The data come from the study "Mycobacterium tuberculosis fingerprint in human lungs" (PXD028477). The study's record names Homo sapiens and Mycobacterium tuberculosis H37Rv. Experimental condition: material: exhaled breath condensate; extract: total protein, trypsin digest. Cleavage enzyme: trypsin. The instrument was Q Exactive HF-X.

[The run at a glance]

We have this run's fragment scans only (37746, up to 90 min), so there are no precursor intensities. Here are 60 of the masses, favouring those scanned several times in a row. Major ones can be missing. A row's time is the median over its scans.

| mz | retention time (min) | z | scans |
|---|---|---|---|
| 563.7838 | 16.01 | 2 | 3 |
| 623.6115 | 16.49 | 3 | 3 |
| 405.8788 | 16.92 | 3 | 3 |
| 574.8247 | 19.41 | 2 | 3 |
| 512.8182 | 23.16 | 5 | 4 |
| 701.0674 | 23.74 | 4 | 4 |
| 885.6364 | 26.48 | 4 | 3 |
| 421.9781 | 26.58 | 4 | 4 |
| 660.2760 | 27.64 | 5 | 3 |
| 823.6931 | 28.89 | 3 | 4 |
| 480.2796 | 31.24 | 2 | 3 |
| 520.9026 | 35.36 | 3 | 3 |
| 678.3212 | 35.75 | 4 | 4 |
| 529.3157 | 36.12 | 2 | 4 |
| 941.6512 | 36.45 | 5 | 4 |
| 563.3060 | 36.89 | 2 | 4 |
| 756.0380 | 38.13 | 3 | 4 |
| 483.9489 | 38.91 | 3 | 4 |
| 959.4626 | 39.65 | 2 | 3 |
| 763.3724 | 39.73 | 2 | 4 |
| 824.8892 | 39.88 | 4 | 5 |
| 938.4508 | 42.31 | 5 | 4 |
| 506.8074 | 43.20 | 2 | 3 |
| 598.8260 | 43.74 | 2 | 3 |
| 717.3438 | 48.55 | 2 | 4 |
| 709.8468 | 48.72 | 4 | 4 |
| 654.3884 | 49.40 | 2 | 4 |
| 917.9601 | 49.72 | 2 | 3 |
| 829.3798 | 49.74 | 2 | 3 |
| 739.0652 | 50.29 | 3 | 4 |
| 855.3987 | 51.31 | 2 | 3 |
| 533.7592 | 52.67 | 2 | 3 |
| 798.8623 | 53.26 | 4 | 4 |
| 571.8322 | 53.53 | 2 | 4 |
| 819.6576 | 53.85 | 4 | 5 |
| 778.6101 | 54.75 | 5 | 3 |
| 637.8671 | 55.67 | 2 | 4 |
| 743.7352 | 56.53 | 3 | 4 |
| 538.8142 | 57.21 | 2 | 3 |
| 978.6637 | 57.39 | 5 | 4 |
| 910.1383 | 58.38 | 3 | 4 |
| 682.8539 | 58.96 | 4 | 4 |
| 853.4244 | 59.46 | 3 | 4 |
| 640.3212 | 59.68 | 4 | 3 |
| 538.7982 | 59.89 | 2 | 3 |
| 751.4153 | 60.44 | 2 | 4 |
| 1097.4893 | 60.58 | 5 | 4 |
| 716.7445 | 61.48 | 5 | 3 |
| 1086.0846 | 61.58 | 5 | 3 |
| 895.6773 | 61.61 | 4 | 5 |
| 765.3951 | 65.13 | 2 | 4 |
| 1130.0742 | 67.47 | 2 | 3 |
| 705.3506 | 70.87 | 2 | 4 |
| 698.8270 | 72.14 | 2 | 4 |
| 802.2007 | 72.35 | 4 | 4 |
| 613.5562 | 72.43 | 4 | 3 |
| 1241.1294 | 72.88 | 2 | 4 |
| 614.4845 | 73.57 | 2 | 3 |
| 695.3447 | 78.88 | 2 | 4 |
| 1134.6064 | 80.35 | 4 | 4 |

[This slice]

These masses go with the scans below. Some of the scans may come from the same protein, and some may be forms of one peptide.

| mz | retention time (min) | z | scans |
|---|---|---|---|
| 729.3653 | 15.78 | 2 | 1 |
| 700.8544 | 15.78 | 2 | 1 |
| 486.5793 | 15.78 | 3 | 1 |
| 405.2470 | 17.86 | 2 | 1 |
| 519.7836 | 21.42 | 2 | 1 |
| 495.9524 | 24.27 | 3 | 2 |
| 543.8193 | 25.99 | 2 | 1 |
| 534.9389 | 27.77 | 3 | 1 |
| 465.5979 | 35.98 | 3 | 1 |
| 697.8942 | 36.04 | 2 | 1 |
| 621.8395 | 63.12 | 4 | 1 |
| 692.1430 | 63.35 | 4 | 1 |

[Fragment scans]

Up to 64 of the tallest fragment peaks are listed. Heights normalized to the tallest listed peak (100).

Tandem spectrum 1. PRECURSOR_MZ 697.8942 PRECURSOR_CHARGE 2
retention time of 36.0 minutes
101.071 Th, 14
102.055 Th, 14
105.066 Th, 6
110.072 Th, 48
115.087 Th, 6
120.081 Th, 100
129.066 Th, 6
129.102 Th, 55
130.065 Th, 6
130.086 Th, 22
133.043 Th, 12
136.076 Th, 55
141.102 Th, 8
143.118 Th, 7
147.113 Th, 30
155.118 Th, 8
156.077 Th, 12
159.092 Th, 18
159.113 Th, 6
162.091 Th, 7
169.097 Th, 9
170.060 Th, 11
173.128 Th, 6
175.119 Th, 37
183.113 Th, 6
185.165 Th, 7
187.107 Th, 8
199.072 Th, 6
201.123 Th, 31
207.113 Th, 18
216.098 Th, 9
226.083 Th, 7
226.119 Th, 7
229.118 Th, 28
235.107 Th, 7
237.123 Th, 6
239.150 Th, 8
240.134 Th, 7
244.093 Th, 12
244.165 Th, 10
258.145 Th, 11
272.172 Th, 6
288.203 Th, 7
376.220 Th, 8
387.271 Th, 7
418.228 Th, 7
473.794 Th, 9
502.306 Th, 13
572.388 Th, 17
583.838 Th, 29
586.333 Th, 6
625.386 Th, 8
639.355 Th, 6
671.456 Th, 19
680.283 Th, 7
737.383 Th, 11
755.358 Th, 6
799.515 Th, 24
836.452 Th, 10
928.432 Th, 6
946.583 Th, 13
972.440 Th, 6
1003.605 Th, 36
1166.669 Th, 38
Explained peaks:
175.119,y1+ +R
288.203,y2+ +L
387.271,y3+ +V
572.388,y4+ +K(cam)
671.456,y5+ +V
799.515,y6+ +Q
946.583,y7+ +F
473.794,y7++
1003.605,y8+ +G
502.306,y8++
1166.669,y9+ +Y
583.838,y9++
229.118,b2+ +VE
639.355,y10-H2O++
201.123,a2+
101.071,Imm-Q
102.055,Imm-E
120.081,Imm-F
136.076,Imm-Y
Proposed peptide: VEYGFQVK(cam)VLR
Match probability: 0.90

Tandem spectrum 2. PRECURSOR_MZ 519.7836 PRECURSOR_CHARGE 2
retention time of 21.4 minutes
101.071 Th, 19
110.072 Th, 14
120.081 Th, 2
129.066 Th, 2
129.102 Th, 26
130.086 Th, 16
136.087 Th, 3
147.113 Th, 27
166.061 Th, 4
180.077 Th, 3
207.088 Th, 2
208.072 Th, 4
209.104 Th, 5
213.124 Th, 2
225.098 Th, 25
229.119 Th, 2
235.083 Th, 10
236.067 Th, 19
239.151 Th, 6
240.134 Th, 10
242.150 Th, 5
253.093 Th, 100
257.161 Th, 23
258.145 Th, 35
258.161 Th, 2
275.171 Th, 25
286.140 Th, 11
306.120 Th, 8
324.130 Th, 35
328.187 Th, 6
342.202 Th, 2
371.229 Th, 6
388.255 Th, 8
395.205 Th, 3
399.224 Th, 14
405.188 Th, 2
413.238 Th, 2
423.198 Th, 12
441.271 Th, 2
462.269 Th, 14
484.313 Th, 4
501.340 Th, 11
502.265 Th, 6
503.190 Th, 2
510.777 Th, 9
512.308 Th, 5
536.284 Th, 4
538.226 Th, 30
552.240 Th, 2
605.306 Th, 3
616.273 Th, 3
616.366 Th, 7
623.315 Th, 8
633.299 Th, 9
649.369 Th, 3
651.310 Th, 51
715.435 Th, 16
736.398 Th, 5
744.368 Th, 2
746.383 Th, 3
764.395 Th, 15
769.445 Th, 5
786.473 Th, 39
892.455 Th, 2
Explained peaks:
147.113,y1+ +K
275.171,y2+ +Q
388.255,y3+ +I
501.340,y4+ +L
616.366,y5+ +D
715.435,y6+ +V
786.473,y7+ +A
462.269,y8++ +H
253.093,b2+ +DH
324.130,b3+ +A
423.198,b4+ +V
538.226,b5+ +D
651.310,b6+ +L
764.395,b7+ +I
892.455,b8+ +Q
129.102,y1-H2O+
130.086,y1-NH3+
257.161,y2-H2O+
258.145,y2-NH3+
371.229,y3-NH3+
484.313,y4-NH3+
769.445,y7-NH3+
235.083,b2-H2O+
306.120,b3-H2O+
405.188,b4-H2O+
633.299,b6-H2O+
746.383,b7-H2O+
225.098,a2+
395.205,a4+
623.315,a6+
736.398,a7+
510.777,parent-H2O++
209.104,int. HA
229.119,int. DL
242.150,int. IQ
286.140,int. AVD
328.187,int. VDL
342.202,int. DLI
399.224,int. AVDL
441.271,int. VDLI
101.071,Imm-Q
110.072,Imm-H
Proposed peptide: DHAVDLIQK
Match probability: 0.99

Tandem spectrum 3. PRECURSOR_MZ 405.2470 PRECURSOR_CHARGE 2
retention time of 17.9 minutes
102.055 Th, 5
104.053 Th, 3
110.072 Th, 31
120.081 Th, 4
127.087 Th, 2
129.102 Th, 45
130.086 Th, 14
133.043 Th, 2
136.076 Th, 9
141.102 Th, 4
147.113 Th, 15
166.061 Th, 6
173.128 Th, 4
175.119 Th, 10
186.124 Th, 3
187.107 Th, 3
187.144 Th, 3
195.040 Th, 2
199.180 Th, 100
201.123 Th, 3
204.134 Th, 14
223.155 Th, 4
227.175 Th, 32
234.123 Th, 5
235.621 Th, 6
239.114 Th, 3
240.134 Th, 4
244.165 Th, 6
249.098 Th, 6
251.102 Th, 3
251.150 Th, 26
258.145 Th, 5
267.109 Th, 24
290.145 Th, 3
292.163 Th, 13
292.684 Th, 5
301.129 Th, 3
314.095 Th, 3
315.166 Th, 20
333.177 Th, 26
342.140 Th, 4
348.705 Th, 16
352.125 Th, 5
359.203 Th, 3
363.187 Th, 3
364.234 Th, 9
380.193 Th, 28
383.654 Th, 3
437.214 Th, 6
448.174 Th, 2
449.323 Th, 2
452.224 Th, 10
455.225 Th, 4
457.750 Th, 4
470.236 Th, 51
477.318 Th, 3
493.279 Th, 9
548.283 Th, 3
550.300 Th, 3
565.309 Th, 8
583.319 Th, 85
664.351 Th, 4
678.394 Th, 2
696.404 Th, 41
Explained peaks:
147.113,y1+ +K
204.134,y2+ +G
333.177,y3+ +E
470.236,y4+ +H
235.621,y4++
583.319,y5+ +L
292.163,y5++
696.404,y6+ +L
348.705,y6++
227.175,b2+ +LL
477.318,b4+ +LH
129.102,y1-H2O+
130.086,y1-NH3+
186.124,y2-H2O+
187.107,y2-NH3+
315.166,y3-H2O+
452.224,y4-H2O+
565.309,y5-H2O+
678.394,y6-H2O+
199.180,a2+
449.323,a4+
223.155,int. LH-CO
239.114,int. HE-CO
249.098,int. HE-H2O
251.150,int. LH
267.109,int. HE
364.234,int. LLH
380.193,int. LHE
437.214,int. LHEG
493.279,int. LLHE
102.055,Imm-E
110.072,Imm-H
Proposed peptide: LLLHEGK
Match probability: 0.99

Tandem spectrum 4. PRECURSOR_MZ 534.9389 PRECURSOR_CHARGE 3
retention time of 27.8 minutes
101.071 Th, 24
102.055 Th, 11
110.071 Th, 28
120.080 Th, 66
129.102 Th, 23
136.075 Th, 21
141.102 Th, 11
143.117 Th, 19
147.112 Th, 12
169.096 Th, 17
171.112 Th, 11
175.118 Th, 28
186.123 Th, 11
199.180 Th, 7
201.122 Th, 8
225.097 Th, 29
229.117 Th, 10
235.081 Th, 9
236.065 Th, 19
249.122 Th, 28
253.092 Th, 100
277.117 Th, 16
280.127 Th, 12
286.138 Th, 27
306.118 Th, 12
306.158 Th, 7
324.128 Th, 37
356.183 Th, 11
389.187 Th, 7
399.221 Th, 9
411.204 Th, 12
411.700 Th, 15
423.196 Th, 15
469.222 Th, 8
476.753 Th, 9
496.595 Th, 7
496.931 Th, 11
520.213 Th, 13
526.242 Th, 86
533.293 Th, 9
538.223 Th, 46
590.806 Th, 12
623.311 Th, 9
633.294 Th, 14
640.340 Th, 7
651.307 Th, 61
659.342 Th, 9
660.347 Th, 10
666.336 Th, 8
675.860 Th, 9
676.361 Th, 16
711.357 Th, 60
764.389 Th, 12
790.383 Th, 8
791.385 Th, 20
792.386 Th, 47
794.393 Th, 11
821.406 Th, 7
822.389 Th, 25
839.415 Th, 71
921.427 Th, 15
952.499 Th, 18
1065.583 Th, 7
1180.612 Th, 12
Compared with scan 2, this peptide measures about 564.24 Da heavier. Shared peaks include that scan's b2+, b3+, b4+, b5+, b6+ and b7+. Shifted by that mass: that scan's y1+ to 711.357 (y5+ here), y2+ to 839.415 (y6+ here), y3+ to 952.499 (y7+ here), y4+ to 1065.583 (y8+ here), y5+ to 1180.612 (y9+ here).
Explained peaks:
175.118,y1+ +R
306.158,y2+ +M
469.222,y3+ +Y
526.242,y4+ +G
711.357,y5+ +K(cam)
356.183,y5++
839.415,y6+ +Q
952.499,y7+ +I
476.753,y7++
1065.583,y8+ +L
533.293,y8++
1180.612,y9+ +D
590.806,y9++
640.340,y10++ +V
675.860,y11++ +A
496.595,y12+++ +H
253.092,b2+ +DH
324.128,b3+ +A
423.196,b4+ +V
538.223,b5+ +D
651.307,b6+ +L
764.389,b7+ +I
822.389,y6-NH3+
411.700,y6-NH3++
235.081,b2-H2O+
306.118,b3-H2O+
520.213,b5-H2O+
633.294,b6-H2O+
225.097,a2+
623.311,a6+
143.117,int. AV-CO
171.112,int. AV
201.122,int. DL-CO
229.117,int. DL
286.138,int. AVD
399.221,int. AVDL
101.071,Imm-Q
110.071,Imm-H
136.075,Imm-Y
496.931,y12+++ isotope
Proposed peptide: DHAVDLIQK(cam)GYMR
Match probability: 0.90

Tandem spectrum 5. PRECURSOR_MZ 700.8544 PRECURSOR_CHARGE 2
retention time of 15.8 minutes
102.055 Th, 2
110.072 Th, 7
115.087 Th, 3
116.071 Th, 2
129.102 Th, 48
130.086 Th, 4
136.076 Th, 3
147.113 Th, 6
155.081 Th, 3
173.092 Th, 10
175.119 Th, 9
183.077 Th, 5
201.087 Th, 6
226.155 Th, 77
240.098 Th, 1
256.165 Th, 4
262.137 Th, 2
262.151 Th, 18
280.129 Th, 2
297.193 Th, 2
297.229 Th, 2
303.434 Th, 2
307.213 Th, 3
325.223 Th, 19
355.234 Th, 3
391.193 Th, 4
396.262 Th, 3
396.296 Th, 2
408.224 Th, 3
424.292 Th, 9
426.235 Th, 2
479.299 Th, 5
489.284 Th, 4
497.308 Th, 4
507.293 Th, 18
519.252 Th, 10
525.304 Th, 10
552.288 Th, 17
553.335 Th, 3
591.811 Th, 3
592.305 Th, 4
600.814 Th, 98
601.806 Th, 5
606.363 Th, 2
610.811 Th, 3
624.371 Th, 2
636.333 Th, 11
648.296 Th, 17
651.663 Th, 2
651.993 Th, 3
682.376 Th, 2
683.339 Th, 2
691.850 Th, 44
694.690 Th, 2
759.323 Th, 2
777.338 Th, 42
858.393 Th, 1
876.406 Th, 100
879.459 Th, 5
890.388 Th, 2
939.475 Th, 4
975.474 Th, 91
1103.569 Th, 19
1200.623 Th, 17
Explained peaks:
175.119,y1+ +R
262.151,y2+ +S
391.193,y3+ +E
519.252,y4+ +Q
648.296,y5+ +E
777.338,y6+ +E
876.406,y7+ +V
975.474,y8+ +V
1103.569,y9+ +K
552.288,y9++
1200.623,y10+ +P
600.814,y10++
636.333,y11++ +A
201.087,b2+ +EA
426.235,b4+ +PK
525.304,b5+ +V
624.371,b6+ +V
759.323,y6-H2O+
858.393,y7-H2O+
591.811,y10-H2O++
592.305,y10-NH3++
183.077,b2-H2O+
280.129,b3-H2O+
408.224,b4-H2O+
507.293,b5-H2O+
606.363,b6-H2O+
102.055,a1+
173.092,a2+
497.308,a5+
691.850,parent-H2O++
226.155,int. PK
297.193,int. APK
325.223,int. PKV
396.262,int. APKV
424.292,int. PKVV
553.335,int. PKVVE
682.376,int. PKVVEE
Proposed peptide: EAPKVVEEQESR
Match probability: 0.99

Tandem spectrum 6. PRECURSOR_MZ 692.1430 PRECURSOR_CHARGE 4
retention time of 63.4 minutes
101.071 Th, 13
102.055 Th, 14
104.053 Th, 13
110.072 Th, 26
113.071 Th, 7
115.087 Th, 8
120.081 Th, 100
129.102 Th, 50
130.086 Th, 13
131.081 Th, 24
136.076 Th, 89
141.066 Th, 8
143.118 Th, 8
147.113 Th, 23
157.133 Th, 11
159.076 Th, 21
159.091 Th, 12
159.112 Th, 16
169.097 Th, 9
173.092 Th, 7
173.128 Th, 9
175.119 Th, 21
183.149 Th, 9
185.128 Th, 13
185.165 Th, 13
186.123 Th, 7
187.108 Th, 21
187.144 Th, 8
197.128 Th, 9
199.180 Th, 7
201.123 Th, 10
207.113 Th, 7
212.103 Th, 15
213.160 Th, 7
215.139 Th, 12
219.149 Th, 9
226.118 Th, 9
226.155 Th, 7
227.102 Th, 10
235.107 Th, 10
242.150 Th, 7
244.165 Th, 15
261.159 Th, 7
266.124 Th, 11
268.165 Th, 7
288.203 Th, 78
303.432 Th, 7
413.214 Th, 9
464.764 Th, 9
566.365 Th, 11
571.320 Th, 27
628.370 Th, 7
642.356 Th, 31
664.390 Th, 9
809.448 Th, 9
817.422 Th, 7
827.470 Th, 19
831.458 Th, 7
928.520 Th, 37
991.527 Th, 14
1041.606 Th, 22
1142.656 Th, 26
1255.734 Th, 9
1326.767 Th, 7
Explained peaks:
175.119,y1+ +R
288.203,y2+ +L
571.320,y5+ +PAD
642.356,y6+ +A
827.470,y7+ +K(cam)
928.520,y8+ +T
464.764,y8++
1041.606,y9+ +L
1142.656,y10+ +T
1255.734,y11+ +L
628.370,y11++
1326.767,y12+ +A
831.458,y15++ +TAY
159.076,b2+ +AS
991.527,b12+
141.066,b2-H2O+
212.103,b3-H2O+
131.081,a2+
157.133,int. AI-CO
169.097,int. AP
173.092,int. TA
185.128,int. AI
187.144,int. IT-CO
197.128,int. IT-H2O
207.113,int. AY-CO
215.139,int. IT
235.107,int. AY
242.150,int. AGL
266.124,int. GAH
110.072,Imm-H
136.076,Imm-Y
Proposed peptide: ASAGLLGAHAAAITAYALTLTK(cam)APADLR
Match probability: 0.40

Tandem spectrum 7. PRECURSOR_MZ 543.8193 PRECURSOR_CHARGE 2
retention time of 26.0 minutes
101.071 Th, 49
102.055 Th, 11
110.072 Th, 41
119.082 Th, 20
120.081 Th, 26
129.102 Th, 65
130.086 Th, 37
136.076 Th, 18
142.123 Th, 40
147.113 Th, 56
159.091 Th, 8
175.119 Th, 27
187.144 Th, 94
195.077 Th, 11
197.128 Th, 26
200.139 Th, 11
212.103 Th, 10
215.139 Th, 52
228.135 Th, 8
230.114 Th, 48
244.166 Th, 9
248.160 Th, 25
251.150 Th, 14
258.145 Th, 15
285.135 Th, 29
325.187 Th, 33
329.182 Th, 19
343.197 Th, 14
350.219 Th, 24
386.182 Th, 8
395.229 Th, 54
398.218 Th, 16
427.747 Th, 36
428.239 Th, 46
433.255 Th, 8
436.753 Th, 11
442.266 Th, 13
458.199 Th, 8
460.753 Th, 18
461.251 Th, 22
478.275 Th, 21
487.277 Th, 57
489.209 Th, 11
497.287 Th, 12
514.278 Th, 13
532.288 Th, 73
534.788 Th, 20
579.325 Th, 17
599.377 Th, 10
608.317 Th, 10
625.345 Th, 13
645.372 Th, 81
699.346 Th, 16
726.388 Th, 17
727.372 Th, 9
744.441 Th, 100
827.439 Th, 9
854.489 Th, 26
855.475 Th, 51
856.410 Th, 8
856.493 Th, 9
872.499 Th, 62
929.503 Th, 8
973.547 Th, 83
Explained peaks:
147.113,y1+ +K
248.160,y2+ +T
395.229,y3+ +F
532.288,y4+ +H
645.372,y5+ +L
744.441,y6+ +V
872.499,y7+ +Q
436.753,y7++
973.547,y8+ +T
487.277,y8++
215.139,b2+ +IT
343.197,b3+ +Q
442.266,b4+ +V
129.102,y1-H2O+
130.086,y1-NH3+
514.278,y4-H2O+
854.489,y7-H2O+
855.475,y7-NH3+
427.747,y7-H2O++
428.239,y7-NH3++
478.275,y8-H2O++
197.128,b2-H2O+
325.187,b3-H2O+
187.144,a2+
200.139,int. QV-CO
212.103,int. TQ-H2O
228.135,int. QV
230.114,int. TQ
251.150,int. LH
285.135,int. HF
329.182,int. TQV
350.219,int. VLH
386.182,int. HFT
398.218,int. LHF
497.287,int. VLHF
101.071,Imm-Q
110.072,Imm-H
120.081,Imm-F
Proposed peptide: ITQVLHFTK
Match probability: 0.99

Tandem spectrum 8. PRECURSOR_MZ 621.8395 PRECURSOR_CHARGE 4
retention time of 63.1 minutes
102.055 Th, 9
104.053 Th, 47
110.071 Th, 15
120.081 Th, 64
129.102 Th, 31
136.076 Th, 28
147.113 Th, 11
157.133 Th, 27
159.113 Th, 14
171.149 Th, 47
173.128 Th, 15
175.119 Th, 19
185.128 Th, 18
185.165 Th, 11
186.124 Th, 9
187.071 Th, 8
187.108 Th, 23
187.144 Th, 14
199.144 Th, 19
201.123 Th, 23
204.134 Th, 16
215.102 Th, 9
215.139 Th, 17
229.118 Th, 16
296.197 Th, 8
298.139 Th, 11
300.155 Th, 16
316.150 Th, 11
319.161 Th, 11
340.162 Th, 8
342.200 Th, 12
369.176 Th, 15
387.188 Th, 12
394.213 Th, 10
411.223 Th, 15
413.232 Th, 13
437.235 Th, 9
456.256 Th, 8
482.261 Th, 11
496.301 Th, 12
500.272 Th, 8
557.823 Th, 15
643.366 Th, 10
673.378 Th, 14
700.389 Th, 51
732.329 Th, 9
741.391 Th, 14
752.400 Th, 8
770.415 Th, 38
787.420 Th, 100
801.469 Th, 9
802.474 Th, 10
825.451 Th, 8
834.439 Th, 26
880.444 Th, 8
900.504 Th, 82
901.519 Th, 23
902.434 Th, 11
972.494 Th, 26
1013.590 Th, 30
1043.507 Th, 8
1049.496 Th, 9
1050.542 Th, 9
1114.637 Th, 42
Explained peaks:
175.119,y1+ +R
496.301,y4+ +HAL
643.366,y5+ +F
700.389,y6+ +G
787.420,y7+ +S
394.213,y7++
900.504,y8+ +L
1013.590,y9+ +L
1114.637,y10+ +T
557.823,y10++
456.256,b4+
770.415,b8+
972.494,b10+ +MA
340.162,b3-NH3+
752.400,b8-H2O+
157.133,int. AI-CO
173.128,int. LS-CO
185.128,int. AI
187.071,int. AD
187.108,int. DV-CO
187.144,int. TL-CO
201.123,int. LS
215.102,int. DV
215.139,int. TL
298.139,int. DVT-H2O
300.155,int. IAD
316.150,int. DVT
387.188,int. ADVT
104.053,Imm-M
110.071,Imm-H
120.081,Imm-F
Proposed peptide: NGK(cam)VGLSGMAIADVTLLSGFHALR
Match probability: 0.25
Not ruled out: (cam)-NGKVGLSGMAIADVTLLSGFHALR (0.15)

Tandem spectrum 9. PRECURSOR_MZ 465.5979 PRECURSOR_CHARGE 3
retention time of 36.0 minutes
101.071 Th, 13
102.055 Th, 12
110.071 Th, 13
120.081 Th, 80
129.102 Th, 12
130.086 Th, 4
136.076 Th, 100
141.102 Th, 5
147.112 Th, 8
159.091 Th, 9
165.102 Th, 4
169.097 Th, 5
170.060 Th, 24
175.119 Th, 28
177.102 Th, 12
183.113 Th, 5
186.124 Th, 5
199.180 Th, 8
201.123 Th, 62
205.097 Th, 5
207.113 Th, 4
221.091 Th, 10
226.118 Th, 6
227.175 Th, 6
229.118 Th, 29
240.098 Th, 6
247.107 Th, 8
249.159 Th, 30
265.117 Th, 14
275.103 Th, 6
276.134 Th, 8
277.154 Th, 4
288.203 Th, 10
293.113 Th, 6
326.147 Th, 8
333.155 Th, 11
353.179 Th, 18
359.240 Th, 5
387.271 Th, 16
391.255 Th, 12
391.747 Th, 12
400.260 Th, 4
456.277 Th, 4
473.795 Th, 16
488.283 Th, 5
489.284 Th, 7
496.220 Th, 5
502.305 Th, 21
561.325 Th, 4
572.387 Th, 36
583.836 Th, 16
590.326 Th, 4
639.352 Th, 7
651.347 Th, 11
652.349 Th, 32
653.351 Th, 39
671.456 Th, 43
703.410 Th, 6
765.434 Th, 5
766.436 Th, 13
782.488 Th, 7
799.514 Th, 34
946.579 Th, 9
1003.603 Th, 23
The same neutral mass as scan 1, at another charge and at about the same time. The peaks in common include scan 1's y4+, y5+, y6+, y7+, y7++, y8+, y8++ and y9++.
Explained peaks:
175.119,y1+ +R
288.203,y2+ +L
387.271,y3+ +V
572.387,y4+ +K(cam)
671.456,y5+ +V
799.514,y6+ +Q
400.260,y6++
946.579,y7+ +F
473.795,y7++
1003.603,y8+ +G
502.305,y8++
583.836,y9++ +Y
229.118,b2+ +VE
782.488,y6-NH3+
391.747,y6-NH3++
639.352,y10-H2O++
201.123,a2+
177.102,int. GF-CO
205.097,int. GF
221.091,int. YG
265.117,int. EY-CO
275.103,int. EY-H2O
276.134,int. FQ
293.113,int. EY
333.155,int. GFQ
496.220,int. YGFQ
101.071,Imm-Q
102.055,Imm-E
120.081,Imm-F
136.076,Imm-Y
Proposed peptide: VEYGFQVK(cam)VLR
Match probability: 0.90

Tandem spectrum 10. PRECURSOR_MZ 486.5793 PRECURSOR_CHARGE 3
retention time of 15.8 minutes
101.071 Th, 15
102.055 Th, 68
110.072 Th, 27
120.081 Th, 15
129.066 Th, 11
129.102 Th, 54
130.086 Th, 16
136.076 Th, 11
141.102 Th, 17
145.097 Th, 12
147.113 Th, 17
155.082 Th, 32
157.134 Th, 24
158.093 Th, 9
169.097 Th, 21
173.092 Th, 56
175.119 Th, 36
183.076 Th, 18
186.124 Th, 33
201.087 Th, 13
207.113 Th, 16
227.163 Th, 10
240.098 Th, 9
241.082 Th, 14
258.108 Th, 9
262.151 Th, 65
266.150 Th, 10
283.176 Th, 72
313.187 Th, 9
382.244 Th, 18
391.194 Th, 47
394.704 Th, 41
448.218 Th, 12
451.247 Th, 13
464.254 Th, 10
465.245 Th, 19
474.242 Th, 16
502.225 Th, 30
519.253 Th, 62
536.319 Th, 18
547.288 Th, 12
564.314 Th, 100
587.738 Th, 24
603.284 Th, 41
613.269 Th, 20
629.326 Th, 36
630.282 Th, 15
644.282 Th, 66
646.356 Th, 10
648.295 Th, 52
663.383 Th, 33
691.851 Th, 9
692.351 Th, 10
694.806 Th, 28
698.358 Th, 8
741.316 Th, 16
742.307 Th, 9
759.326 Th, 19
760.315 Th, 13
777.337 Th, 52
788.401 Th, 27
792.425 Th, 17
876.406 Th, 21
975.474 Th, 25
Relative to scan 5, this peptide measures about 57.02 Da heavier. Shared peaks include that scan's y1+, y2+, y3+, y4+, y5+, y6+, y7+ and y8+. Shifted by that mass, divided by the ion's charge: scan 5's y10++ to 629.326.
Explained peaks:
175.119,y1+ +R
262.151,y2+ +S
391.194,y3+ +E
519.253,y4+ +Q
648.295,y5+ +E
777.337,y6+ +E
876.406,y7+ +V
975.474,y8+ +V
629.326,y10++ +PK(cam)
201.087,b2+ +EA
158.093,y1-NH3+
502.225,y4-NH3+
630.282,y5-H2O+
759.326,y6-H2O+
760.315,y6-NH3+
183.076,b2-H2O+
465.245,b4-H2O+
564.314,b5-H2O+
663.383,b6-H2O+
792.425,b7-H2O+
102.055,a1+
173.092,a2+
141.102,int. AP-CO
169.097,int. AP
240.098,int. EQ-H2O
258.108,int. EQ
283.176,int. PK(cam)
382.244,int. PK(cam)V
101.071,Imm-Q
Proposed peptide: EAPK(cam)VVEEQESR
Match probability: 0.75

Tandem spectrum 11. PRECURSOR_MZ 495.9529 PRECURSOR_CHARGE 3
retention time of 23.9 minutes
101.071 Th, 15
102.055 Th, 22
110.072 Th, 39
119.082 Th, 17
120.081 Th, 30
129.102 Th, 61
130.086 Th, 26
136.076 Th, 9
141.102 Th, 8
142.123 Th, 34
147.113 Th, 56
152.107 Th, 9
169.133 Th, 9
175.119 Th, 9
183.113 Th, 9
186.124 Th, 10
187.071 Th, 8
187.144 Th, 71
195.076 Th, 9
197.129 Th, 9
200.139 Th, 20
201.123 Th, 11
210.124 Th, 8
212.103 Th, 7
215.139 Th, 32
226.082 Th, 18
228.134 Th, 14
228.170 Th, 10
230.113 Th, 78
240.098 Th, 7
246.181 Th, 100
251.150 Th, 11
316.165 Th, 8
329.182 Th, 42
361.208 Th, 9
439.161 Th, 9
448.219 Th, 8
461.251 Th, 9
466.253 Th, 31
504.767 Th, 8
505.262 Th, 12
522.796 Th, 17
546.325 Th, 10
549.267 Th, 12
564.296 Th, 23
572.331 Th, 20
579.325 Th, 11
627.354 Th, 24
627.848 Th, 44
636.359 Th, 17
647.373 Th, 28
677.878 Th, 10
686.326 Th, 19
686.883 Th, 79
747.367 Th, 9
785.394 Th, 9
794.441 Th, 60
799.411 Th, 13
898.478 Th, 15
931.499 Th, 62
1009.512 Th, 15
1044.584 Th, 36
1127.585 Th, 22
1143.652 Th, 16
Relative to scan 7, the neutral mass is about 399.21 Da heavier. Recurring here: scan 7's b2+ and y1+. Shifted by that mass: scan 7's y2+ to 647.373 (y5+ here), y3+ to 794.441 (y6+ here), y4+ to 931.499 (y7+ here), y5+ to 1044.584 (y8+ here), y6+ to 1143.652 (y9+ here).
Explained peaks:
147.113,y1+ +K
246.181,y2+ +V
361.208,y3+ +D
546.325,y4+ +K(cam)
647.373,y5+ +T
794.441,y6+ +F
931.499,y7+ +H
466.253,y7++
1044.584,y8+ +L
522.796,y8++
1143.652,y9+ +V
572.331,y9++
636.359,y10++ +Q
686.883,y11++ +T
215.139,b2+ +IT
129.102,y1-H2O+
130.086,y1-NH3+
228.170,y2-H2O+
627.354,y10-H2O++
627.848,y10-NH3++
677.878,y11-H2O++
197.129,b2-H2O+
187.144,a2+
200.139,int. QV-CO
212.103,int. TQ-H2O
228.134,int. QV
230.113,int. TQ
251.150,int. LH
329.182,int. TQV
549.267,int. FTK(cam)D
101.071,Imm-Q
110.072,Imm-H
120.081,Imm-F
Proposed peptide: ITQVLHFTK(cam)DVK
Match probability: 0.90

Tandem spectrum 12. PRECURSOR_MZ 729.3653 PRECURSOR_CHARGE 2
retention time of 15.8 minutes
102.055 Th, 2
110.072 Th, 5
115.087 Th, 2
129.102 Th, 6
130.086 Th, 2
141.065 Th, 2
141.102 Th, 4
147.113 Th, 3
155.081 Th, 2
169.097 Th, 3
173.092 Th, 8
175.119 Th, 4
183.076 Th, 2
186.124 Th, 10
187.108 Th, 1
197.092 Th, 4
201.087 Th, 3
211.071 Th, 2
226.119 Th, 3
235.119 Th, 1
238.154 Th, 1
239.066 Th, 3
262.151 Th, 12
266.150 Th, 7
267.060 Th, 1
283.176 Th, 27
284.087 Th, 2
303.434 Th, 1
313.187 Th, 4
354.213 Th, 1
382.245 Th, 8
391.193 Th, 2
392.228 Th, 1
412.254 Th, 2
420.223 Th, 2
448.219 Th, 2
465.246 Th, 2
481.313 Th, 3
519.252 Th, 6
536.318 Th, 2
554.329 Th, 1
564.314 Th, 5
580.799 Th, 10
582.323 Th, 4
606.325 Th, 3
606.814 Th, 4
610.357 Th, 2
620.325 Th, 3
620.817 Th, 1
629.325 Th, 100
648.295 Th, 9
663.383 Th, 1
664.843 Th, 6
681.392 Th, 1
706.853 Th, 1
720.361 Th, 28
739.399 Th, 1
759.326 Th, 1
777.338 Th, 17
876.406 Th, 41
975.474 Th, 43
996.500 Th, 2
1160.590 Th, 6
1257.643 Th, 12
Against scan 5, the neutral mass is about 57.02 Da heavier. Recurring here: that scan's y1+, y2+, y3+, y4+, y5+, y6+, y7+ and y8+. Shifted by that mass, divided by the ion's charge: that scan's b5+ to 582.323, b6+ to 681.392, y9+ to 1160.590, y9++ to 580.799, y10+ to 1257.643.
Explained peaks:
175.119,y1+ +R
262.151,y2+ +S
391.193,y3+ +E
519.252,y4+ +Q
648.295,y5+ +E
777.338,y6+ +E
876.406,y7+ +V
975.474,y8+ +V
1160.590,y9+ +K(cam)
580.799,y9++
1257.643,y10+ +P
629.325,y10++
664.843,y11++ +A
201.087,b2+ +EA
582.323,b5+ +PK(cam)V
681.392,b6+ +V
759.326,y6-H2O+
620.325,y10-H2O++
620.817,y10-NH3++
183.076,b2-H2O+
465.246,b4-H2O+
564.314,b5-H2O+
663.383,b6-H2O+
102.055,a1+
173.092,a2+
554.329,a5+
720.361,parent-H2O++
141.102,int. AP-CO
169.097,int. AP
283.176,int. PK(cam)
354.213,int. APK(cam)
382.245,int. PK(cam)V
481.313,int. PK(cam)VV
610.357,int. PK(cam)VVE
739.399,int. PK(cam)VVEE
Proposed peptide: EAPK(cam)VVEEQESR
Match probability: 0.90

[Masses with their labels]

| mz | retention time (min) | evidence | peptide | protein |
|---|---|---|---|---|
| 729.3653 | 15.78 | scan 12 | EAPK(cam)VVEEQESR | C4B (or a close relative) |
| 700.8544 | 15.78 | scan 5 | EAPKVVEEQESR | C4B (or a close relative) |
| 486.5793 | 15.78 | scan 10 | EAPK(cam)VVEEQESR (uncertain) | C4B (or a close relative), if the peptide is right |
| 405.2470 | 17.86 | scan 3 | LLLHEGK | C4B (or a close relative) |
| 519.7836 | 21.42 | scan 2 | DHAVDLIQK | C4B (or a close relative) |
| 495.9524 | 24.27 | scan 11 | ITQVLHFTK(cam)DVK | C4B (or a close relative) |
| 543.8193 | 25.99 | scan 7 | ITQVLHFTK | C4B (or a close relative) |
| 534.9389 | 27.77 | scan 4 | DHAVDLIQK(cam)GYMR | C4B (or a close relative) |
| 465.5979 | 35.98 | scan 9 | VEYGFQVK(cam)VLR | C4B (or a close relative) |
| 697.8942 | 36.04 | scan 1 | VEYGFQVK(cam)VLR | C4B (or a close relative) |
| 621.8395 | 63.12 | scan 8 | NGK(cam)VGLSGMAIADVTLLSGFHALR (only a guess) | C4B (or a close relative), if the peptide is right |
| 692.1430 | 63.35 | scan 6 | ASAGLLGAHAAAITAYALTLTK(cam)APADLR (only a guess) | C4B, if the peptide is right |

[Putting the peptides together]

- Scans 1, 2, 3, 4, 5, 7, 9, 11 and 12: 7 peptides of Complement C4-B (C4B, P0C0L5). These scans cover residues 1043-1055, 1272-1278, 1454-1465, 1623-1633 and 1647-1658 of its 1744 residues. Each could also come from a close relative. Scans 6, 8 and 10 may belong here too.